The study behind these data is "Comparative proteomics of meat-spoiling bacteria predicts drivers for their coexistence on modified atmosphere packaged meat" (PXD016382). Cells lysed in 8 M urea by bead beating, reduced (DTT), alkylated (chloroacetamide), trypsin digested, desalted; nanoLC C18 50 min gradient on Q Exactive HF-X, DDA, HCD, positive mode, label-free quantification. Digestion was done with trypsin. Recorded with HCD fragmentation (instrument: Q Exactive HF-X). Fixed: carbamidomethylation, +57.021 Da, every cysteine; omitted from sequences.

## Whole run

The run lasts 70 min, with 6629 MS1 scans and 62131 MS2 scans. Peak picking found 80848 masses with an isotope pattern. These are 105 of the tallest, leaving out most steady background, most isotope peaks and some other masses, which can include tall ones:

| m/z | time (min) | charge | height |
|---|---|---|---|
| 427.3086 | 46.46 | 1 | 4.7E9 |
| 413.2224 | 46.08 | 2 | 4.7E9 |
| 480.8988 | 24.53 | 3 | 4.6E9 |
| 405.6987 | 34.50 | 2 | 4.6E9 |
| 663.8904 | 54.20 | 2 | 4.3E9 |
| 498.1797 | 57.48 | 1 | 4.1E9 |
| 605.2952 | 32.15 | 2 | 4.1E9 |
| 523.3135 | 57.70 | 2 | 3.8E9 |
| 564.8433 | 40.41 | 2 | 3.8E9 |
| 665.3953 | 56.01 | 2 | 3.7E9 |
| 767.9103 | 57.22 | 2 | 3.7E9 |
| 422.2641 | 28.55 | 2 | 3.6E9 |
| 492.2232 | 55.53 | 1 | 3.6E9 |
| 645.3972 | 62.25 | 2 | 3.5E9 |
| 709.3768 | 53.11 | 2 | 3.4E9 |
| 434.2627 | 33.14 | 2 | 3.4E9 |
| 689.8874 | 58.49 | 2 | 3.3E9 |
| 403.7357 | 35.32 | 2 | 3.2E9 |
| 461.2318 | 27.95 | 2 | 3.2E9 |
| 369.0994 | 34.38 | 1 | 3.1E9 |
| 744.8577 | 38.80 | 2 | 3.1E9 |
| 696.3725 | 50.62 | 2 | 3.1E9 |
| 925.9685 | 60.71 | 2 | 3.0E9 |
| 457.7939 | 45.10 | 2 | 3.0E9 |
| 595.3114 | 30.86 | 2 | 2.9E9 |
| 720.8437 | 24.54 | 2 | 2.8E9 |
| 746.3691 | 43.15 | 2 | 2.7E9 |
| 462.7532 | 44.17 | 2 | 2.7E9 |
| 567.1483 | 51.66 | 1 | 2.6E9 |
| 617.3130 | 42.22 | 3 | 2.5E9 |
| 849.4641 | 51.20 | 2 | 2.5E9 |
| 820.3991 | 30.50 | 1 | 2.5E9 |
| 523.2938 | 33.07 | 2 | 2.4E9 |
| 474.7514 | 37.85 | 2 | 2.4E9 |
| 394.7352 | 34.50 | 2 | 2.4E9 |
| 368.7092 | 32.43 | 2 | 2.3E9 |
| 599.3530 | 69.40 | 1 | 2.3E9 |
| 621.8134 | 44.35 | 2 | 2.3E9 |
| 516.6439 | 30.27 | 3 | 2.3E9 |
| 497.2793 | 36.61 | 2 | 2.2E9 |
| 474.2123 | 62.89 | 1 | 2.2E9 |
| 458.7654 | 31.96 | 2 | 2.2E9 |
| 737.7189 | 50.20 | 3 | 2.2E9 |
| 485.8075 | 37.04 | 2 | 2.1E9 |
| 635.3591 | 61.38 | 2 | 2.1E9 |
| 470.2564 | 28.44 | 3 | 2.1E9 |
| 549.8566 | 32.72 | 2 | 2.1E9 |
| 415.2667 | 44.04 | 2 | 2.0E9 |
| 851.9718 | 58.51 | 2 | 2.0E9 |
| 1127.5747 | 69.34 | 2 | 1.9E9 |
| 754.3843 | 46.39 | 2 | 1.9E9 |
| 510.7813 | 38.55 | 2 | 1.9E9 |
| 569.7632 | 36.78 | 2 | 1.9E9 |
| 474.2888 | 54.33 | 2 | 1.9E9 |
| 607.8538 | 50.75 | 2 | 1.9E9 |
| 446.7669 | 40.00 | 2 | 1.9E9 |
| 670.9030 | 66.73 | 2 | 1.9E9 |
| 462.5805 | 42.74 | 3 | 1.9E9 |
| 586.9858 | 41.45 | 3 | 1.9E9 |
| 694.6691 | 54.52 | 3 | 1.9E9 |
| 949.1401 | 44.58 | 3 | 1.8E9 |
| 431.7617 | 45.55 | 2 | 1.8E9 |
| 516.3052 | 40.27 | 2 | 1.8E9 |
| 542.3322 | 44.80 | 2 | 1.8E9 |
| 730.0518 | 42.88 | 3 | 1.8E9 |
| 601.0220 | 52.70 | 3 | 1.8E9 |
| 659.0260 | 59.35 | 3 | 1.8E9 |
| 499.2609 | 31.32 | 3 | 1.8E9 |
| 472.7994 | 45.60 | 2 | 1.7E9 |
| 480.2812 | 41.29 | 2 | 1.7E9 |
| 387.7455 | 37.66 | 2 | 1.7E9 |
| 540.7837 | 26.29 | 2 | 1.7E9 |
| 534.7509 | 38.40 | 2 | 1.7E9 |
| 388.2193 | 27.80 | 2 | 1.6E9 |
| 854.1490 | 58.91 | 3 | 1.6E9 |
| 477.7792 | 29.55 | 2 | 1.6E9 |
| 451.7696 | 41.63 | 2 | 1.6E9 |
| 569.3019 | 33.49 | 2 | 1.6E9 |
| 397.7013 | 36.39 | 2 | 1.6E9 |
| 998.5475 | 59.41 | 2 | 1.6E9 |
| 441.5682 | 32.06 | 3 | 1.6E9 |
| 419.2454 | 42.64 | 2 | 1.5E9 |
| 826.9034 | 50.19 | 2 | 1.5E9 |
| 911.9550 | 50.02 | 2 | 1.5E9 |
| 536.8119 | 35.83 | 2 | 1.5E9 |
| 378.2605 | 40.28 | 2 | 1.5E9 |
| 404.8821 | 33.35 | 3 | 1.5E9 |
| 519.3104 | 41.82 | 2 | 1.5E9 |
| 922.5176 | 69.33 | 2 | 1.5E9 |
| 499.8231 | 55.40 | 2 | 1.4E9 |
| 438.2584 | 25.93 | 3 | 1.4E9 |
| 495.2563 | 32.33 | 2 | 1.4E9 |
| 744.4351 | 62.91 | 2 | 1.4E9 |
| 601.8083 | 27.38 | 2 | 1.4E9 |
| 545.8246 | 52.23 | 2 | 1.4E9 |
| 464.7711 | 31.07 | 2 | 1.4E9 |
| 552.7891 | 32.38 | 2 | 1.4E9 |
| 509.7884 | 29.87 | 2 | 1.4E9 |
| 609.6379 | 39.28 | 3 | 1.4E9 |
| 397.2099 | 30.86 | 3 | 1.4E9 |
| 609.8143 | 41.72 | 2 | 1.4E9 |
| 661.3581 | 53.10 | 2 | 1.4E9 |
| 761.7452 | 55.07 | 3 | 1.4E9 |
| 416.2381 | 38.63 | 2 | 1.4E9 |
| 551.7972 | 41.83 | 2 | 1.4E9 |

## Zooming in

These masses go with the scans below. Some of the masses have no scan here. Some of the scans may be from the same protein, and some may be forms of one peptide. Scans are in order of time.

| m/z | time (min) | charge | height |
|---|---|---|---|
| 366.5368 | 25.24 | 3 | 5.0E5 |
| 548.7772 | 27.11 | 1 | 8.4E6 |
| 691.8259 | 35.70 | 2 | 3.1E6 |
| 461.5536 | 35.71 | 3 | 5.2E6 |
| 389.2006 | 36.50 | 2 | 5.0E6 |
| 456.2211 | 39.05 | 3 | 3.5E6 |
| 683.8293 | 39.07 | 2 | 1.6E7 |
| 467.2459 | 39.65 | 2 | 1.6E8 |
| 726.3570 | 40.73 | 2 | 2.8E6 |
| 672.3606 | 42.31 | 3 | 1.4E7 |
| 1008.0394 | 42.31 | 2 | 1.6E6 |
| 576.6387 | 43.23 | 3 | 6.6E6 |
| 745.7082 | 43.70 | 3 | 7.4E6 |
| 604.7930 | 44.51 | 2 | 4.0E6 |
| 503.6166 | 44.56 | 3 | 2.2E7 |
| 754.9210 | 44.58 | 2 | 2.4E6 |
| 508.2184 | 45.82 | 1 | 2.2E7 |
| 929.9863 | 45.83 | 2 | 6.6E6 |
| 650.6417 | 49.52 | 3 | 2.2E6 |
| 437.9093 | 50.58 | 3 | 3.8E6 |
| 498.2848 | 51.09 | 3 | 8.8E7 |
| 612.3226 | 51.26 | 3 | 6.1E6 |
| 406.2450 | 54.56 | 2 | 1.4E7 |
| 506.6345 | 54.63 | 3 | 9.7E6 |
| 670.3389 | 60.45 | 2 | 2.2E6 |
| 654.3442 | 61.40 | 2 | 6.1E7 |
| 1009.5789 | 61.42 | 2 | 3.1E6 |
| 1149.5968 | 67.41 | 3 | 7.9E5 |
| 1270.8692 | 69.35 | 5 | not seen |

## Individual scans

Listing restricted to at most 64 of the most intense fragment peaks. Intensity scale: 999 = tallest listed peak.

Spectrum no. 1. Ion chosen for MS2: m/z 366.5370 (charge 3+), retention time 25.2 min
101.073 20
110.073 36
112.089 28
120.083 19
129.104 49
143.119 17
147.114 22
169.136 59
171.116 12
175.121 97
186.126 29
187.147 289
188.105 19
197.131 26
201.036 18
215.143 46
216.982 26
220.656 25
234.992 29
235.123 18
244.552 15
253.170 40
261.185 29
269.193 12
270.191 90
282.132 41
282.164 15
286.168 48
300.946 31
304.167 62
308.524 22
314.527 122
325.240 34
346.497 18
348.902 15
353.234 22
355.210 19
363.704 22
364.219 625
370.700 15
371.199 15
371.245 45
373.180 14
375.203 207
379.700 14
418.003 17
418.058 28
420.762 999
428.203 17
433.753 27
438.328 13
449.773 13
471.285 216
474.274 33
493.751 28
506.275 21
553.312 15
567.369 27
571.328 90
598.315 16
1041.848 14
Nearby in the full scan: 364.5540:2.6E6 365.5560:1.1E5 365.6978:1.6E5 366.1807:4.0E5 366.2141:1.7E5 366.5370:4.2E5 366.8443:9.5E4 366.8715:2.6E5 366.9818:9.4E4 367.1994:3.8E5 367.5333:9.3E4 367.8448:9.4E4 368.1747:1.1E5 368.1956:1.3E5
Labelled peaks: none
Rank 1: no peptide assigned

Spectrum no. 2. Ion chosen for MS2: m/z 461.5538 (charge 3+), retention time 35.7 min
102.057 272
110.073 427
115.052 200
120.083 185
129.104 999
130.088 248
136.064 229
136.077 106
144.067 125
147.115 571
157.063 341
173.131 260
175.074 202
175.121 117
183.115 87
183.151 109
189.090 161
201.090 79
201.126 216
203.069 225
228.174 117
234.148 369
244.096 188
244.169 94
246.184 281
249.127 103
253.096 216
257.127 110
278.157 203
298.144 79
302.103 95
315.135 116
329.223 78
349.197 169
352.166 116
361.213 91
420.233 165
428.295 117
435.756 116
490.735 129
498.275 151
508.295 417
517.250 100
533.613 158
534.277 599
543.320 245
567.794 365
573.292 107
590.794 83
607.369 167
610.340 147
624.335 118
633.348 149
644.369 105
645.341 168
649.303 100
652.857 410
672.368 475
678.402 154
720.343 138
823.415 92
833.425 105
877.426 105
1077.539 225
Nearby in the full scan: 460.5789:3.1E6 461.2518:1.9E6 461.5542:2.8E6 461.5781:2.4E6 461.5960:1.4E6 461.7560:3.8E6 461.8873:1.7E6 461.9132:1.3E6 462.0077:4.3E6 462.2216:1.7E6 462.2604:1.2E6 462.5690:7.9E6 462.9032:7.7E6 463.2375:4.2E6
Labelled peaks: y(1) (147.115), y(2) (234.148), y(5) (649.303), y(6) (720.343), y(7) (833.425), y(8)++ (490.735), y(10)++ (590.794), b(2) (203.069), y(1)-H2O (129.104), y(1)-NH3 (130.088), a(2) (175.074), Imm-H (110.073), Imm-Y (136.077)
Rank 1: SDSLM(ox)IAHYDSK
Reliability: near certain
Next best: none close

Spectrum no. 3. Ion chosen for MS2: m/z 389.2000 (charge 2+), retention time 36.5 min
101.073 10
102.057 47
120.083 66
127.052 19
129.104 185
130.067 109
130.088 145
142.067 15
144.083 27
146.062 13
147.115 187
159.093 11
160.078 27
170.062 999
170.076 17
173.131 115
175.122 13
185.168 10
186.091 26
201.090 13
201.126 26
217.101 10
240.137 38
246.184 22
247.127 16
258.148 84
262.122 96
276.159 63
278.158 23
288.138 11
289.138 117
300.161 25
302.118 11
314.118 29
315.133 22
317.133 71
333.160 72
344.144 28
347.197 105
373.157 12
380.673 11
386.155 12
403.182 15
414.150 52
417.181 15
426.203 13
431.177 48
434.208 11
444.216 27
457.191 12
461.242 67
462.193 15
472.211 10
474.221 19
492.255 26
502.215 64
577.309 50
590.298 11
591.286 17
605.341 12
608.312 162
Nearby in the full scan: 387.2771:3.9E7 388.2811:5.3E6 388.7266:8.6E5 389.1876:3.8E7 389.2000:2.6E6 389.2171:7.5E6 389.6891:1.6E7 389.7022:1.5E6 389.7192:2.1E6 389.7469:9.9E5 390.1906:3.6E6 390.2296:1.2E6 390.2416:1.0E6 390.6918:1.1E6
Labelled peaks: y(1) (147.115), y(2) (246.184), y(4) (492.255), y(5) (605.341), y(1)-H2O (129.104), y(1)-NH3 (130.088), a(3) (258.148)
Rank 1: GDIMDVK
Reliability: very likely
Next best: none close

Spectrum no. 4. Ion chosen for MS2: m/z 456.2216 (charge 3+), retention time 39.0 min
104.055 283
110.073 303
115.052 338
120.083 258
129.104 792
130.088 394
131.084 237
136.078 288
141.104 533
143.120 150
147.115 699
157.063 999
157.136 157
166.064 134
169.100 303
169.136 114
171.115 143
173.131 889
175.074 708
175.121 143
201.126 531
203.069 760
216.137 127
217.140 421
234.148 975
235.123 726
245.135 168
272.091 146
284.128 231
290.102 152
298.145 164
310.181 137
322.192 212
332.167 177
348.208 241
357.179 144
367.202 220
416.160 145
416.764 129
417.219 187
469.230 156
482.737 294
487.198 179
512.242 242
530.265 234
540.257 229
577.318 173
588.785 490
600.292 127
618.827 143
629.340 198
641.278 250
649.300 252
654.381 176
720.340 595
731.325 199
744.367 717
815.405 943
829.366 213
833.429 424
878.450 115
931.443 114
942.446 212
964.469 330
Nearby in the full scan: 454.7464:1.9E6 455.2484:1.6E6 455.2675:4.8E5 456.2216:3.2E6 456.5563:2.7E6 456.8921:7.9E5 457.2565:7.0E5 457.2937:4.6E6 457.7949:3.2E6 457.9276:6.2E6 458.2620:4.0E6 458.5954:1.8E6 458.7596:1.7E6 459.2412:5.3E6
Compared with scan 2, this peptide measures about 16.00 Da lighter. Recurring here: scan 2's b(2), y(1), y(2), y(5), y(6) and y(7). Moved by the same mass, divided by the ion's charge: scan 2's y(8)++ to 482.737.
Labelled peaks: y(1) (147.115), y(2) (234.148), y(4) (512.242), y(5) (649.300), y(6) (720.340), y(7) (833.429), y(7)++ (417.219), y(8) (964.469), y(8)++ (482.737), b(2) (203.069), b(3) (290.102), y(1)-H2O (129.104), y(1)-NH3 (130.088), y(2)-H2O (216.137), b(3)-H2O (272.091), a(2) (175.074), int. IAH (322.192), int. SLM (332.167), int. HYD (416.160), int. AHYD (487.198), Imm-M (104.055), Imm-H (110.073), Imm-Y (136.078)
Rank 1: SDSLMIAHYDSK
Reliability: near certain
Next best: none close

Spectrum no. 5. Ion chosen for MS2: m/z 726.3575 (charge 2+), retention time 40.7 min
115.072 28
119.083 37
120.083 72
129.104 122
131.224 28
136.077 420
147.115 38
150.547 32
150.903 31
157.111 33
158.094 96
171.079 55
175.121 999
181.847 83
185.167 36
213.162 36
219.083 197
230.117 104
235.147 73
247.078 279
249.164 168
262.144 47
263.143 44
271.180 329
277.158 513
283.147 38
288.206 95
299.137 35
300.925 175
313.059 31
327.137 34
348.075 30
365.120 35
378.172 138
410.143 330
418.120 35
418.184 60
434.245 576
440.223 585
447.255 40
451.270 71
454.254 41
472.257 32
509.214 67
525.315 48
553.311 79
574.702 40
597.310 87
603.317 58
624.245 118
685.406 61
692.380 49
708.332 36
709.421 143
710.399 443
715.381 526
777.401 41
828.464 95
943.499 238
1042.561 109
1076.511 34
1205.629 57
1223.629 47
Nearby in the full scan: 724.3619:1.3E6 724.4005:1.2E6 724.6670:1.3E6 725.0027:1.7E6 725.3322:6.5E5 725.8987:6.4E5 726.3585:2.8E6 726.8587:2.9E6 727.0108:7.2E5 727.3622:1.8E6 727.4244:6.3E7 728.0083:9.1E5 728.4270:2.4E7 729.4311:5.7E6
Labelled peaks: y(1) (147.115), y(2) (262.144), y(4) (447.255), y(7) (715.381), y(8) (828.464), y(9) (943.499), y(9)++ (472.257), y(10) (1042.561), y(11) (1205.629), y(11)++ (603.317), b(2) (247.078), b(3) (410.143), b(4) (509.214), b(5) (624.245), y(1)-H2O (129.104), a(2) (219.083), int. YVD (378.172), Imm-Y (136.077)
Rank 1: DMYVDIPGNGKDK
Reliability: near certain
Next best: none close

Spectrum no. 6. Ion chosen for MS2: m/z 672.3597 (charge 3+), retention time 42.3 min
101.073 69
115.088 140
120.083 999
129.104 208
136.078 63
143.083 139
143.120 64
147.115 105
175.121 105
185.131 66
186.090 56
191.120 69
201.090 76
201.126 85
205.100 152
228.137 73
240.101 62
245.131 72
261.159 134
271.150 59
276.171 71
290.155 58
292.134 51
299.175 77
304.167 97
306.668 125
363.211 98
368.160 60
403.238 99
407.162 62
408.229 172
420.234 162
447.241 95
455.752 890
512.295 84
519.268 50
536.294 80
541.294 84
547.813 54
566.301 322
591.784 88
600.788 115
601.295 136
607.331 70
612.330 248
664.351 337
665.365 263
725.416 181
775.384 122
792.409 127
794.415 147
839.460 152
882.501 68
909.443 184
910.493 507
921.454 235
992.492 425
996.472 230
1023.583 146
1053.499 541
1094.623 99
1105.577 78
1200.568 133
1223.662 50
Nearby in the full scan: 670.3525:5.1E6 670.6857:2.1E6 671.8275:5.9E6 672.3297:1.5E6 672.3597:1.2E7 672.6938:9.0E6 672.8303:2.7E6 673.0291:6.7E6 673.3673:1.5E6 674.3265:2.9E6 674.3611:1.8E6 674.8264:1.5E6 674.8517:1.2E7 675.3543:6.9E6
Labelled peaks: y(1) (147.115), y(2) (261.159), y(3) (408.229), y(4) (536.294), y(5) (607.331), y(5)++ (304.167), y(6) (664.351), y(7) (792.409), y(8) (921.454), y(9) (992.492), y(10) (1105.577), b(4) (541.294), b(4)++ (271.150), b(5) (612.330), b(5)++ (306.668), b(6) (725.416), b(6)++ (363.211), b(7) (839.460), b(7)++ (420.234), b(8) (910.493), b(8)++ (455.752), b(9) (1023.583), b(9)++ (512.295), b(10) (1094.623), b(10)++ (547.813), b(11) (1223.662), y(1)-H2O (129.104), y(4)-NH3 (519.268), y(7)-NH3 (775.384), b(8)-NH3++ (447.241), a(8) (882.501), int. AL (185.131), int. NA (186.090), int. AE (201.090), int. LN (228.137), int. ALN (299.175), Imm-Q (101.073), Imm-F (120.083)
Rank 1: RQQQALNALAEQGAQFNK
Reliability: near certain
Next best: none close
Another precursor seems to contribute: AAFGSDEVYVER/2 at m/z 671.83, with b(2) (143.083), y(1) (175.121), b(3) (290.155), y(3) (403.238), y(4) (566.301), y(6) (794.415), y(7) (909.443), y(8) (996.472), y(9) (1053.499), y(10) (1200.568)

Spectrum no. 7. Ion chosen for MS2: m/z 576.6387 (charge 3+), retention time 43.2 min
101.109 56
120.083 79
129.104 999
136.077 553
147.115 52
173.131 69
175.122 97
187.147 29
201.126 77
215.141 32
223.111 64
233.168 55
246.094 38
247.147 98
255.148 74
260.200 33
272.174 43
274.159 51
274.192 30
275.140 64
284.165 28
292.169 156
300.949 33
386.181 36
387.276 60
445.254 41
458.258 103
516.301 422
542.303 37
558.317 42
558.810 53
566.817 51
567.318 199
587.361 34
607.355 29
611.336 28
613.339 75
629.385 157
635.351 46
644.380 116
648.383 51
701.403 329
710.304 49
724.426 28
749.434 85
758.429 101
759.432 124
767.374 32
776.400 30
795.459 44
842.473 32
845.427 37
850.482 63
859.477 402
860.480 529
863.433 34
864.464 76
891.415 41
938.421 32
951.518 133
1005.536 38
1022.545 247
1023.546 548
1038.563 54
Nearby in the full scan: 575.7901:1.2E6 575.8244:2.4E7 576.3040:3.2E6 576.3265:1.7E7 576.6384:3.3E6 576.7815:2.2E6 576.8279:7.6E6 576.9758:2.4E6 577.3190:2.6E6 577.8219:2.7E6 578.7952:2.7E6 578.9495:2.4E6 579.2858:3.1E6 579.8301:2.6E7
Labelled peaks: y(1) (175.122), y(2) (274.192), y(3) (387.276), y(5) (587.361), y(6) (644.380), y(7) (701.403), y(8) (864.464), y(9) (951.518), b(5) (542.303), b(6) (613.339), b(7) (776.400), b(8) (863.433), b(8)-H2O (845.427), Imm-K (101.109), Imm-Y (136.077)
Rank 1: DKINAAYSYGGAELVR selected as M+1
Reliability: near certain
Next best: none close

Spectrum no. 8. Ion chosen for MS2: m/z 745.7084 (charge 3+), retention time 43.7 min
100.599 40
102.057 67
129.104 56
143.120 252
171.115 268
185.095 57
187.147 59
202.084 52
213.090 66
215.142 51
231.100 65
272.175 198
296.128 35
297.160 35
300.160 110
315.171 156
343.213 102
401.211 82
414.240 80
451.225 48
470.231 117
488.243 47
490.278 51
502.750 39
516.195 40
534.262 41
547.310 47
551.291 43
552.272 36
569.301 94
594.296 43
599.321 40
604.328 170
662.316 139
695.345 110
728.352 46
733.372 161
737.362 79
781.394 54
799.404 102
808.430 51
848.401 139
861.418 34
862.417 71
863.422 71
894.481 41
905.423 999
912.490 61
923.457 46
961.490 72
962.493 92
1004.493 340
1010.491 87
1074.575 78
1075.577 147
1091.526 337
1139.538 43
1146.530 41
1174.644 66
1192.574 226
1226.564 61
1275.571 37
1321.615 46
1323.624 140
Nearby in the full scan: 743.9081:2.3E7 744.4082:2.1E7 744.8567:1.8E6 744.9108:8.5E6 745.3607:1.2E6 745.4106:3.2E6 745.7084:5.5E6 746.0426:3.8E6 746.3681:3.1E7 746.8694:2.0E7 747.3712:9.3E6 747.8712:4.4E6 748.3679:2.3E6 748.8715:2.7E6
Labelled peaks: y(5) (594.296), y(6) (695.345), y(7) (808.430), y(8) (923.457), y(9) (1010.491), y(10) (1139.538), y(11) (1226.564), y(12) (1323.624), y(12)++ (662.316), b(7) (799.404), b(8) (912.490), y(1)-H2O (129.104), y(3)-H2O (315.171), b(7)-H2O (781.394), b(8)-H2O (894.481), a(1) (102.057)
Rank 1: EALKDQNLPSESDITFNGEK
Reliability: very likely
Next best: none close
Another precursor seems to contribute: GLETSVGDEGGFAPR/2 at m/z 746.37, with b(2) (171.115), y(2) (272.175), b(3) (300.160), y(3) (343.213), b(4) (401.211), b(5) (488.243), y(5) (547.310), y(6) (604.328), y(7) (733.372), y(8) (848.401), y(9) (905.423), y(10) (1004.493), y(11) (1091.526), y(12) (1192.574), y(13) (1321.615)

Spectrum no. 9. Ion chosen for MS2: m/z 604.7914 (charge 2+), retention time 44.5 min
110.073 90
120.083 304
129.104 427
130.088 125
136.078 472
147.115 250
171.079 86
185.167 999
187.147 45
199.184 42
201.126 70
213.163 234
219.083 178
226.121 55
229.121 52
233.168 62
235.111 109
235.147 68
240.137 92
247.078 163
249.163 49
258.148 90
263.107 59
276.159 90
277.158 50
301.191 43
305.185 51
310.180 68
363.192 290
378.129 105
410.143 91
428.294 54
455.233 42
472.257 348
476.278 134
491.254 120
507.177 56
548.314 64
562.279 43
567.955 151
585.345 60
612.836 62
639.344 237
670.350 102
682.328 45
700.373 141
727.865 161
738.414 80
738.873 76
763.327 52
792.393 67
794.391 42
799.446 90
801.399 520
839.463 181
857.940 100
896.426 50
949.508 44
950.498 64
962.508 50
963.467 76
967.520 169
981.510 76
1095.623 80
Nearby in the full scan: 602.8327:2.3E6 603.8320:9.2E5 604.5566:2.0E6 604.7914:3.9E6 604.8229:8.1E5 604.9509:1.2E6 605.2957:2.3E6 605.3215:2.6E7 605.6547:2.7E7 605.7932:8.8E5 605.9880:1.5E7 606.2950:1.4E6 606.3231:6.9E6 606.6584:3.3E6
Relative to scan 5, this peptide measures about 243.13 Da lighter. Shared peaks include scan 5's b(2), b(3) and y(1). Moved by the same mass: scan 5's y(7) to 472.257 (y(5) here), y(8) to 585.345 (y(6) here), y(9) to 700.373 (y(7) here), y(10) to 799.446 (y(8) here), y(11) to 962.508 (y(9) here).
Labelled peaks: y(1) (147.115), y(5) (472.257), y(6) (585.345), y(7) (700.373), y(8) (799.446), y(9) (962.508), b(2) (247.078), b(3) (410.143), y(1)-H2O (129.104), y(1)-NH3 (130.088), y(5)-NH3 (455.233), a(2) (219.083), int. YVDI (491.254), Imm-Y (136.078)
Rank 1: DMYVDIPGNGK
Reliability: near certain
Next best: none close

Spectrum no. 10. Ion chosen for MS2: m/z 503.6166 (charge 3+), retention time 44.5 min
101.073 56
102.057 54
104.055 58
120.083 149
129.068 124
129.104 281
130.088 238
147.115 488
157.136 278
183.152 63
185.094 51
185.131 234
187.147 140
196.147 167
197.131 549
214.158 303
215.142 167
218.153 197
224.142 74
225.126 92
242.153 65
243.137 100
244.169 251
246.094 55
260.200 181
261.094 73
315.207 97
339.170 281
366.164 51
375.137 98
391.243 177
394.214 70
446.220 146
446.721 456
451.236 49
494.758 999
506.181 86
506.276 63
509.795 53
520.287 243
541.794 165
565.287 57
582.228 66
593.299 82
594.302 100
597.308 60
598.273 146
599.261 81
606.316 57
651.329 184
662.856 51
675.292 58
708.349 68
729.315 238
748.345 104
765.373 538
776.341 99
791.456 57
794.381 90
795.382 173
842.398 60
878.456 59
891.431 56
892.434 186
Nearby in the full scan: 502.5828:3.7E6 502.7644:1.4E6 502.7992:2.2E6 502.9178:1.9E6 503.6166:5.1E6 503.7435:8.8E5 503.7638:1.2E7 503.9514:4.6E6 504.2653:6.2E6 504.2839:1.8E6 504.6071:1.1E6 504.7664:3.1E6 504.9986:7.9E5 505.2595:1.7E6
Labelled peaks: y(1) (147.115), y(2) (244.169), y(3) (315.207), y(9)++ (506.276), y(10)++ (541.794), y(11)++ (606.316), y(12)++ (662.856), b(2) (185.131), y(1)-H2O (129.104), y(1)-NH3 (130.088), y(10)-CH4SO++ (509.795), y(11)-H2O++ (597.308), a(2) (157.136), Imm-E (102.057), Imm-M (104.055)
Rank 1: LALEAGEM(ox)HLLAPK
Reliability: near certain
Next best: none close

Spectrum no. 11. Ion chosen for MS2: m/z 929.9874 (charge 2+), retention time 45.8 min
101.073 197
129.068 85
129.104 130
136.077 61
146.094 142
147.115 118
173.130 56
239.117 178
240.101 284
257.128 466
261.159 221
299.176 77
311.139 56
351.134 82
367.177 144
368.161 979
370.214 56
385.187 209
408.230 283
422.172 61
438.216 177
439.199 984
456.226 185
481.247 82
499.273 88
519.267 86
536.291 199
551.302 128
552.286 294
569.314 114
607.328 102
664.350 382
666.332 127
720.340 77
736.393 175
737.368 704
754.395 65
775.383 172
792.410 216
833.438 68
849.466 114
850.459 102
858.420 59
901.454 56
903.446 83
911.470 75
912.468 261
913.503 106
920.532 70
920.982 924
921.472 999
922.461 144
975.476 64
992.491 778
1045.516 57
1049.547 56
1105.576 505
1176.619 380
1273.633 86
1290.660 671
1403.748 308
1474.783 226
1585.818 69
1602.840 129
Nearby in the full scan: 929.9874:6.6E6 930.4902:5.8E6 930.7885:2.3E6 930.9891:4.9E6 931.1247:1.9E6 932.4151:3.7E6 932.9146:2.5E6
Compared with scan 6, the neutral mass is about 156.10 Da lighter. Shared peaks include scan 6's y(2), y(3), y(4), y(5), y(6), y(7), y(9) and y(10). Moved by the same mass: scan 6's b(4) to 385.187 (b(3) here), b(5) to 456.226 (b(4) here), b(6) to 569.314 (b(5) here), b(8) to 754.395 (b(7) here).
Labelled peaks: y(1) (147.115), y(2) (261.159), y(3) (408.230), y(4) (536.291), y(5) (607.328), y(6) (664.350), y(7) (792.410), y(9) (992.491), y(10) (1105.576), y(11) (1176.619), y(12) (1290.660), y(13) (1403.748), y(14) (1474.783), y(15) (1602.840), b(2) (257.128), b(3) (385.187), b(4) (456.226), b(5) (569.314), b(7) (754.395), y(1)-H2O (129.104), y(4)-NH3 (519.267), y(7)-NH3 (775.383), y(8)-H2O (903.446), y(12)-NH3 (1273.633), y(15)-NH3 (1585.818), b(2)-H2O (239.117), b(2)-NH3 (240.101), b(3)-H2O (367.177), b(3)-NH3 (368.161), b(4)-H2O (438.216), b(4)-NH3 (439.199), b(5)-H2O (551.302), b(5)-NH3 (552.286), b(6)-NH3 (666.332), b(7)-NH3 (737.368), b(8)-H2O (849.466), b(8)-NH3 (850.459), b(10)-H2O (1049.547), a(1) (101.073), prec-H2O++ (920.982), prec-NH3++ (921.472), int. GA (129.068), int. ALN (299.176), int. ALNA (370.214)
Rank 1: QQQALNALAEQGAQFNK
Reliability: near certain
Next best: none close

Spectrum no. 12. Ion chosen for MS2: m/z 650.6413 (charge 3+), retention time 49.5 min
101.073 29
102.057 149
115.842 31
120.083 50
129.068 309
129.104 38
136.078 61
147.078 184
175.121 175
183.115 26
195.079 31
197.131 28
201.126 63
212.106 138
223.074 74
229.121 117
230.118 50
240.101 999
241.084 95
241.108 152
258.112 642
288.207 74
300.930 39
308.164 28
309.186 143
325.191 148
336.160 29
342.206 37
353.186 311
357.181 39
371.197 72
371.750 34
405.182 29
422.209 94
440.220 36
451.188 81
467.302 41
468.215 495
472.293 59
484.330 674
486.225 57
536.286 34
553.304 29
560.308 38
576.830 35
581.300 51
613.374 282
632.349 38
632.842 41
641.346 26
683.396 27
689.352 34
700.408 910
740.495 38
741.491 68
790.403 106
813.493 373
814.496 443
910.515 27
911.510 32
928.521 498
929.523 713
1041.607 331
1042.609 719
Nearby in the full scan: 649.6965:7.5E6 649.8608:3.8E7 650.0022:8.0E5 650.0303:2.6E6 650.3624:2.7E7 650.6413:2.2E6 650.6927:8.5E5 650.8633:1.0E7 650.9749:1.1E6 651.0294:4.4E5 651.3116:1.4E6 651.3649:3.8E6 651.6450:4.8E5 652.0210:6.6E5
Labelled peaks: none
Rank 1: unidentified

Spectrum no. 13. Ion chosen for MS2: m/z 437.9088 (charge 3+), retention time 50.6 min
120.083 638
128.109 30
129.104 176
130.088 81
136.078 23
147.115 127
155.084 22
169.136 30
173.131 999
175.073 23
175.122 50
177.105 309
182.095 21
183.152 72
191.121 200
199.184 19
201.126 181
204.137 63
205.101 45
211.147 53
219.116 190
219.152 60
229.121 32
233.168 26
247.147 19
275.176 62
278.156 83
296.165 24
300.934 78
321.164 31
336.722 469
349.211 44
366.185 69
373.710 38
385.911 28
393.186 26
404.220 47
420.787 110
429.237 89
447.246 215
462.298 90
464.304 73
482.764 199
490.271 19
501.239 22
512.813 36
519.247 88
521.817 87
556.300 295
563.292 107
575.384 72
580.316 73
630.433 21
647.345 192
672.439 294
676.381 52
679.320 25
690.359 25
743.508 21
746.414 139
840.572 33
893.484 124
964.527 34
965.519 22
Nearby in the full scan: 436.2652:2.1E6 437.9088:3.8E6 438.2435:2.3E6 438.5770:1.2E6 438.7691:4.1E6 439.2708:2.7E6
Labelled peaks: y(1) (147.115), y(2) (204.137), y(3) (275.176), y(4) (404.220), y(5) (519.247), y(6) (647.345), y(7) (746.414), y(7)++ (373.710), y(8) (893.484), y(8)++ (447.246), y(9) (964.527), y(9)++ (482.764), y(10)++ (556.300), b(2) (201.126), y(1)-H2O (129.104), y(1)-NH3 (130.088), y(5)-H2O (501.239), a(2) (173.131), int. FA-CO (191.121), int. FA (219.116), int. FV-CO (219.152), int. FV (247.147), int. FAF (366.185), int. FVKD (490.271), Imm-F (120.083)
Rank 1: SLFAFVKDEAGK
Reliability: near certain
Next best: none close
Another precursor seems to contribute: GFPLLTTK/2 at m/z 438.77, with b(2) (205.101), y(3) (349.211), y(4) (462.298), y(5) (575.384), y(6) (672.439)

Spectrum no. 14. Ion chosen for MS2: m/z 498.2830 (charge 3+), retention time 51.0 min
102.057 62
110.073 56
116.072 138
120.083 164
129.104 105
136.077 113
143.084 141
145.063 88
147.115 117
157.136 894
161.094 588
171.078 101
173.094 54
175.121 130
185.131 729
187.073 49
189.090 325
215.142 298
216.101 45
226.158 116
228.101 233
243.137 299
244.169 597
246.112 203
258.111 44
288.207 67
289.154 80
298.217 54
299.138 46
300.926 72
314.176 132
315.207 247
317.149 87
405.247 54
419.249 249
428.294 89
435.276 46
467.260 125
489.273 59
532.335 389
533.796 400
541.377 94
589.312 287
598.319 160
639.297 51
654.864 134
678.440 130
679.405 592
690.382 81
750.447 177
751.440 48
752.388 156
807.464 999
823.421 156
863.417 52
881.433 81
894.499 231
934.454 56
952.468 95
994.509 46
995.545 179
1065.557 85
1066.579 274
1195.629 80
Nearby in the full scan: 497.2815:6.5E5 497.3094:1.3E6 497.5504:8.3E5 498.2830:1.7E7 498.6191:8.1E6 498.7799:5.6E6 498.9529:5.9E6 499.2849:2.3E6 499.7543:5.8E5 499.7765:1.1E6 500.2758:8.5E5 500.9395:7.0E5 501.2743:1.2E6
Compared with scan 10, the neutral mass is about 16.00 Da lighter. The peaks in common include that scan's b(2), y(1), y(2) and y(3). Moved by the same mass, divided by the ion's charge: scan 10's y(10)++ to 533.796, y(11)++ to 598.319, y(12)++ to 654.864.
Labelled peaks: y(1) (147.115), y(2) (244.169), y(3) (315.207), y(4) (428.294), y(5) (541.377), y(6) (678.440), y(7)++ (405.247), y(9) (995.545), y(10) (1066.579), y(10)++ (533.796), y(11) (1195.629), y(11)++ (598.319), y(12)++ (654.864), y(13)++ (690.382), b(2) (185.131), b(3) (298.217), b(9) (952.468), b(10) (1065.557), y(1)-H2O (129.104), y(2)-H2O (226.158), y(9)-H2O++ (489.273), y(11)-H2O++ (589.312), b(9)-H2O (934.454), a(2) (157.136), int. GE (187.073), int. LE-CO (215.142), int. LE (243.137), int. EAG (258.111), int. ALE (314.176), int. HLLA (435.276), Imm-E (102.057), Imm-H (110.073)
Rank 1: LALEAGEMHLLAPK
Reliability: near certain
Next best: none close
Another precursor seems to contribute: TSGAFIMLR/2 at m/z 498.28, with y(1) (175.121), b(2) (189.090), b(3) (246.112), y(2) (288.207), b(4) (317.149), y(3) (419.249), y(4) (532.335), y(5) (679.405), y(6) (750.447), y(7) (807.464), y(8) (894.499)

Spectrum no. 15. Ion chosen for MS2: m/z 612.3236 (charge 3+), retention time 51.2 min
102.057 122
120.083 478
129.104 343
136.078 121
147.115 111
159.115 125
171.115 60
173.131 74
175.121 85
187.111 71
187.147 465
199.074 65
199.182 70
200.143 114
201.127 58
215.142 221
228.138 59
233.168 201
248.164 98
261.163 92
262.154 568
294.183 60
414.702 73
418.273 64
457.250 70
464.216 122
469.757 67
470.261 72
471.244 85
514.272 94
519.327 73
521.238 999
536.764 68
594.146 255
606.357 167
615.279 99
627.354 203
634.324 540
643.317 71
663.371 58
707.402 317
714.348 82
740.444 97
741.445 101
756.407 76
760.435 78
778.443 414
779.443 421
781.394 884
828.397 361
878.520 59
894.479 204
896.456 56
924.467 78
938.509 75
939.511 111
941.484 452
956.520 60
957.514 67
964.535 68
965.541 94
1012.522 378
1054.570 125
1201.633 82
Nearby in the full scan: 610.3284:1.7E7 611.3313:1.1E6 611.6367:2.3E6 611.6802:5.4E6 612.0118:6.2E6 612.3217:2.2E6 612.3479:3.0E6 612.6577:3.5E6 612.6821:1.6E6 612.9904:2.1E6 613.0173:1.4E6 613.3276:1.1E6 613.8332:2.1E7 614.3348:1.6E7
Labelled peaks: y(1) (175.121), y(2) (262.154), y(4) (464.216), y(5) (521.238), y(6) (634.324), y(7) (781.394), y(8) (894.479), b(2) (200.143), b(6) (615.279), b(7) (714.348), b(8) (828.397), b(8)++ (414.702), b(9) (941.484), b(9)++ (471.244), b(10) (1054.570), b(11) (1201.633), int. IG (171.115), int. NI (228.138), int. LF-CO (233.168), int. LF (261.163), Imm-F (120.083)
Rank 1: AKDANDVNILFIGSDSR
Reliability: near certain
Next best: none close
Another precursor seems to contribute: ANKAELIESVATSTGLTK/3 at m/z 611.68, with y(1) (147.115), y(2) (248.164), y(4) (418.273), b(5) (514.272), y(6) (606.357), b(6) (627.354), y(7) (707.402), b(7) (740.444), y(8) (778.443), b(9) (956.520)

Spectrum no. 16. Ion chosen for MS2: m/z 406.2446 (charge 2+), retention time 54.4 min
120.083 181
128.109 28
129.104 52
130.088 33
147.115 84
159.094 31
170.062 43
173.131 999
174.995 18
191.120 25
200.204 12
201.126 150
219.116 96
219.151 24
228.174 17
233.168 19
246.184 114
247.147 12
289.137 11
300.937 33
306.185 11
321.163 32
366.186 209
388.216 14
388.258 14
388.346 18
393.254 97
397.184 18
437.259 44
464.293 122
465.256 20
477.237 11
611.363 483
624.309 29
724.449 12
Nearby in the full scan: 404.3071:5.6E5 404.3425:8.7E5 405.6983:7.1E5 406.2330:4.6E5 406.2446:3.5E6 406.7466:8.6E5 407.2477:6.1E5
Against scan 13, the neutral mass is about 500.23 Da lighter. Recurring here: scan 13's b(2) and y(1). Shifted by that mass, divided by the ion's charge: scan 13's y(7) to 246.184 (y(2) here), y(8) to 393.254 (y(3) here), y(9) to 464.293 (y(4) here), y(10)++ to 306.185 (y(5)++ here).
Labelled peaks: y(1) (147.115), y(2) (246.184), y(3) (393.254), y(4) (464.293), y(5) (611.363), y(5)++ (306.185), y(6) (724.449), b(2) (201.126), y(1)-H2O (129.104), y(1)-NH3 (130.088), y(2)-H2O (228.174), a(2) (173.131), int. FA-CO (191.120), int. FA (219.116), int. FV-CO (219.151), int. FV (247.147), int. FAF (366.186), int. FAFV (465.256), Imm-F (120.083)
Rank 1: SLFAFVK
Reliability: near certain
Next best: none close

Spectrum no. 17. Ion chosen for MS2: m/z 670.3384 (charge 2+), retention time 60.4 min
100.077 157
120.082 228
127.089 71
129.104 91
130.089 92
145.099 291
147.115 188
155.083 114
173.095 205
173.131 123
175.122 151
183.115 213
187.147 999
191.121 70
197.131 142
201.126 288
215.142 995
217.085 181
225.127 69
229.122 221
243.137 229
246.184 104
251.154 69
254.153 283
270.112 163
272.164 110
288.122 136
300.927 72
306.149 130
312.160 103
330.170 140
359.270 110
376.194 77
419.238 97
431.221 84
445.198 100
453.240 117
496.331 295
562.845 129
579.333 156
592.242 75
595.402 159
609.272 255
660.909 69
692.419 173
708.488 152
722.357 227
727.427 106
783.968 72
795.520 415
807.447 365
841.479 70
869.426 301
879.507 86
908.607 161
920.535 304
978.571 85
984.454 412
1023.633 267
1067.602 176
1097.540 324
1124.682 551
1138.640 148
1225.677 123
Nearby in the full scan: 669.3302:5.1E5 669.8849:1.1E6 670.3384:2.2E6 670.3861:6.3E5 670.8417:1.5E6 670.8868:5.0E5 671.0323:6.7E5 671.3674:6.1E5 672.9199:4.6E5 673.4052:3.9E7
Labelled peaks: y(1) (175.122), y(4) (609.272), y(5) (722.357), y(6) (869.426), y(7) (984.454), y(8) (1097.540), b(2) (243.137), y(4)-NH3 (592.242), b(2)-H2O (225.127), b(4)-H2O (453.240), a(2) (215.142), int. LDF (376.194), Imm-F (120.082)
Rank 1: EILDFIW(diox)SER
Reliability: very likely
Next best: none close

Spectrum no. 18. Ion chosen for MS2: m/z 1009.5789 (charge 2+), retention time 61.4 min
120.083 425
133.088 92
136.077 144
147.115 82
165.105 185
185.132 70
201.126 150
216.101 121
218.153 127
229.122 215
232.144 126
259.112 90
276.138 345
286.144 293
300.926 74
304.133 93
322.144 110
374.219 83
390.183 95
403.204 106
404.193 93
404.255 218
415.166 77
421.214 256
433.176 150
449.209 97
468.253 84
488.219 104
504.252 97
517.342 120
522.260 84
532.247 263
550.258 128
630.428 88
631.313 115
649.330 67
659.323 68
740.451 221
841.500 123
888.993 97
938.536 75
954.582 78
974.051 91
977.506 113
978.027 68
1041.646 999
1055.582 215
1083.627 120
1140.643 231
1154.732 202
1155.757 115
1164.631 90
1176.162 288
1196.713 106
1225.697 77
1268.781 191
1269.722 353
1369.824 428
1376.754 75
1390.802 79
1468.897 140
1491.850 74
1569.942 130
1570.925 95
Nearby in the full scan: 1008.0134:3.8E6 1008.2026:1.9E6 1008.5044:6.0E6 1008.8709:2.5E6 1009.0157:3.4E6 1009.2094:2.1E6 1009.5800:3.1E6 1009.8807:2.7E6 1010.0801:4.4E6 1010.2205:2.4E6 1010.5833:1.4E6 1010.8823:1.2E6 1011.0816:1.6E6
Labelled peaks: y(1) (147.115), y(2) (218.153), y(4) (404.255), y(5) (517.342), y(6) (630.428), y(10) (1041.646), y(11) (1154.732), y(12) (1268.781), y(13) (1369.824), y(14) (1468.897), y(15) (1569.942), b(2) (229.122), b(3) (286.144), b(4) (449.209), b(5) (550.258), b(6) (649.330), b(9) (977.506), b(5)-H2O (532.247), b(6)-H2O (631.313), a(2) (201.126), a(4) (421.214), a(5) (522.260), int. TN (216.101), int. GYT-H2O (304.133), int. GYT (322.144), Imm-Y (136.077)
Rank 1: VEGYTVTNLPNSLLLSVAK
Reliability: near certain
Next best: none close

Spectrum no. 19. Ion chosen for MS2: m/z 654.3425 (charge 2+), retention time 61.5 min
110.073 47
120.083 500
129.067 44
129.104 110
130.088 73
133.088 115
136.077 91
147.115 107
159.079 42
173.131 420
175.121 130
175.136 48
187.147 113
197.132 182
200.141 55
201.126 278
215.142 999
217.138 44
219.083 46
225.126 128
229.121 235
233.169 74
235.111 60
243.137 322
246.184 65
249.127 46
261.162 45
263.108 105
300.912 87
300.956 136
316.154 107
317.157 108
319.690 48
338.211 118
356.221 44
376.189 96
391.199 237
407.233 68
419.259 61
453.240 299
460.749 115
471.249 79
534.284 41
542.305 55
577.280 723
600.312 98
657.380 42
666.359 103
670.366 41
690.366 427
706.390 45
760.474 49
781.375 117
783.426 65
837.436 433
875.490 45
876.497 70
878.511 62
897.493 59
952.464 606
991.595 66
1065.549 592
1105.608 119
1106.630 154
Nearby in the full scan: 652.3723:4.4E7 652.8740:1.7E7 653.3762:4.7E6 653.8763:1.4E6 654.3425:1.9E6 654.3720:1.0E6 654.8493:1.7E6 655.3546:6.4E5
Against scan 17, the neutral mass is about 31.99 Da lighter. Shared peaks include scan 17's b(2) and y(1). Moved by the same mass: scan 17's y(4) to 577.280, y(5) to 690.366, y(6) to 837.436, y(7) to 952.464, y(8) to 1065.549.
Labelled peaks: y(1) (175.121), y(3) (391.199), y(4) (577.280), y(5) (690.366), y(6) (837.436), y(7) (952.464), y(8) (1065.549), b(2) (243.137), b(3) (356.221), b(4) (471.249), b(2)-H2O (225.126), b(3)-H2O (338.211), b(4)-H2O (453.240), b(5)-H2O (600.312), a(2) (215.142), int. LD-CO (201.126), int. LD (229.121), int. FI-CO (233.169), int. DF-CO (235.111), int. FI (261.162), int. DF (263.108), int. LDF (376.189), Imm-F (120.083)
Rank 1: EILDFIWSER
Reliability: near certain
Next best: none close

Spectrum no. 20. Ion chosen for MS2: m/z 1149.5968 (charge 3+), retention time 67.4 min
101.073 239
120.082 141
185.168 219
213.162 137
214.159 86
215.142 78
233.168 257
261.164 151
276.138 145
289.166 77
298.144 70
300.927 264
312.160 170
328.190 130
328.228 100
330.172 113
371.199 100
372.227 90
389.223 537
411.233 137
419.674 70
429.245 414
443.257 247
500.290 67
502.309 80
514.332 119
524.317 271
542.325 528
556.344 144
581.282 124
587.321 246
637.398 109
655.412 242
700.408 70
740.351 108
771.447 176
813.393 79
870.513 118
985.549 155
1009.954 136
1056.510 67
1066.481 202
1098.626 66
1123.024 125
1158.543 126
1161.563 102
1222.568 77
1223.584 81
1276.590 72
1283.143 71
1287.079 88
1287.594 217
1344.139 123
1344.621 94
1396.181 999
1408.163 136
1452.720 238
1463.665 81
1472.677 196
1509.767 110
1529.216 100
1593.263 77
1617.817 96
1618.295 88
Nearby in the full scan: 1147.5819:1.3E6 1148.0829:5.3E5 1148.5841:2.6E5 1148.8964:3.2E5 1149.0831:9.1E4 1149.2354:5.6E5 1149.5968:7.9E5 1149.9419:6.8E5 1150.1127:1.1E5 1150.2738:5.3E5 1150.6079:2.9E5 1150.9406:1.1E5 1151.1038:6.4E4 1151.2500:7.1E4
Labelled peaks: y(3) (372.227), y(4) (429.245), y(5) (500.290), y(6) (587.321), y(7) (700.408), y(8) (771.447), y(9) (870.513), y(10) (985.549), y(11) (1098.626), y(24)++ (1283.143), y(26)++ (1396.181), y(27)++ (1452.720), b(2) (213.162), b(3) (328.190), b(5) (542.325), b(6) (655.412), b(4)-H2O (411.233), b(5)-H2O (524.317), b(6)-H2O (637.398), a(2) (185.168), a(5) (514.332), int. TL (215.142), int. DTL-H2O (312.160), int. TLL (328.228), int. DTL (330.172), int. DTLL (443.257), Imm-Q (101.073)
Rank 1: IVDTLLPEGVEIDAEKDMSEYIDVAISAGPQK selected as M+1
Reliability: very likely
Next best: none close

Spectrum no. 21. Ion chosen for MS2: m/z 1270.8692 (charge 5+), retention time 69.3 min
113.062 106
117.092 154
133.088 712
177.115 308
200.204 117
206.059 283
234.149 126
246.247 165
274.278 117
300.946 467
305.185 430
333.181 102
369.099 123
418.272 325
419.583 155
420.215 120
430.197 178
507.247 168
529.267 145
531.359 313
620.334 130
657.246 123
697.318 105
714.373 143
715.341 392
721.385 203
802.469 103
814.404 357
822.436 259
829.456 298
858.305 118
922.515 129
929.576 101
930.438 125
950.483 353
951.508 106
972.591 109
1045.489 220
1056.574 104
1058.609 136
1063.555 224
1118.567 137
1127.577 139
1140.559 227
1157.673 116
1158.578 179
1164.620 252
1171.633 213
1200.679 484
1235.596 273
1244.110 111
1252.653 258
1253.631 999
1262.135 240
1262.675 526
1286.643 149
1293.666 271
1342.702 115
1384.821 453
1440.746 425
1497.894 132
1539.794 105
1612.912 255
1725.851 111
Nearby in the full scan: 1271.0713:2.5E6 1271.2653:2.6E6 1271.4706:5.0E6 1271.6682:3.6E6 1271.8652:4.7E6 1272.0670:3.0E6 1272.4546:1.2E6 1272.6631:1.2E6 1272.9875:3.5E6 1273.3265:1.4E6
Labelled peaks: none
Rank 1: no peptide assigned

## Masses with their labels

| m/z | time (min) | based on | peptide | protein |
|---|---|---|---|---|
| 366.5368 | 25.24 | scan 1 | no label | - |
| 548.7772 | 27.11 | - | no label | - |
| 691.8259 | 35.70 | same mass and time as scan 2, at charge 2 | SDSLM(ox)IAHYDSK | Regulatory protein MsrR (A0AAW9K3S3) |
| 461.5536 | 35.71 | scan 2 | SDSLM(ox)IAHYDSK | Regulatory protein MsrR (A0AAW9K3S3) |
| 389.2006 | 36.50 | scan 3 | GDIMDVK | Uncharacterized protein (A0AAW9K620) |
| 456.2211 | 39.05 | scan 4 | SDSLMIAHYDSK | Regulatory protein MsrR (A0AAW9K3S3) |
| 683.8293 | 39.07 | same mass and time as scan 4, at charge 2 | SDSLMIAHYDSK | Regulatory protein MsrR (A0AAW9K3S3) |
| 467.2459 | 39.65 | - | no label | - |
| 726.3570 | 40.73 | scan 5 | DMYVDIPGNGKDK | Regulatory protein MsrR (A0AAW9K3S3) |
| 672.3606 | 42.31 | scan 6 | RQQQALNALAEQGAQFNK | Regulatory protein MsrR (A0AAW9K3S3) |
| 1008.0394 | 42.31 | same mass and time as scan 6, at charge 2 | RQQQALNALAEQGAQFNK | Regulatory protein MsrR (A0AAW9K3S3) |
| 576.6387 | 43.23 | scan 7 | DKINAAYSYGGAELVR selected as M+1 | Regulatory protein MsrR (A0AAW9K3S3) |
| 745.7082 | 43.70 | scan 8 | EALKDQNLPSESDITFNGEK | Regulatory protein MsrR (A0AAW9K3S3) |
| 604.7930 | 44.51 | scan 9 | DMYVDIPGNGK | Regulatory protein MsrR (A0AAW9K3S3) |
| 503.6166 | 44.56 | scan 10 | LALEAGEM(ox)HLLAPK | Uncharacterized protein (A0AAW9K620) |
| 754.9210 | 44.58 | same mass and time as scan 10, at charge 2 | LALEAGEM(ox)HLLAPK | Uncharacterized protein (A0AAW9K620) |
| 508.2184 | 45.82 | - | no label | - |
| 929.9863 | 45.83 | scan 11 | QQQALNALAEQGAQFNK | Regulatory protein MsrR (A0AAW9K3S3) |
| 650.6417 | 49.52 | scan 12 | no label | - |
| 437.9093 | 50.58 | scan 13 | SLFAFVKDEAGK | Uncharacterized protein (A0AAW9K620) |
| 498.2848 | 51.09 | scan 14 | LALEAGEMHLLAPK | Uncharacterized protein (A0AAW9K620) |
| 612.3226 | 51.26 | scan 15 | AKDANDVNILFIGSDSR | Regulatory protein MsrR (A0AAW9K3S3) |
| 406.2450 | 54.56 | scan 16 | SLFAFVK | Uncharacterized protein (A0AAW9K620) |
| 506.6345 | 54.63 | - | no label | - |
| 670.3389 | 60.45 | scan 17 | EILDFIW(diox)SER | Uncharacterized protein (A0AAW9K620) |
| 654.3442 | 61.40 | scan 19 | EILDFIWSER | Uncharacterized protein (A0AAW9K620) |
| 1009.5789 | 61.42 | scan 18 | VEGYTVTNLPNSLLLSVAK | Regulatory protein MsrR (A0AAW9K3S3) |
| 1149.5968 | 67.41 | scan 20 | IVDTLLPEGVEIDAEKDMSEYIDVAISAGPQK selected as M+1 | Regulatory protein MsrR (A0AAW9K3S3) |
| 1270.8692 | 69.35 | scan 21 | no label | - |

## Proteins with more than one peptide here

- Scans 2, 4, 5, 6, 7, 8, 9, 11, 15, 18 and 20: 10 peptides of Regulatory protein MsrR (RAK27_04420, A0AAW9K3S3). These scans cover residues 40-76, 83-94, 106-132, 157-188, 213-230 and 241-259 of its 309 residues.
- Scans 3, 10, 13, 14, 16, 17 and 19: 5 peptides of Uncharacterized protein (RAK27_10650, A0AAW9K620). These scans cover residues 8-17, 42-62 and 64-75 of its 96 residues.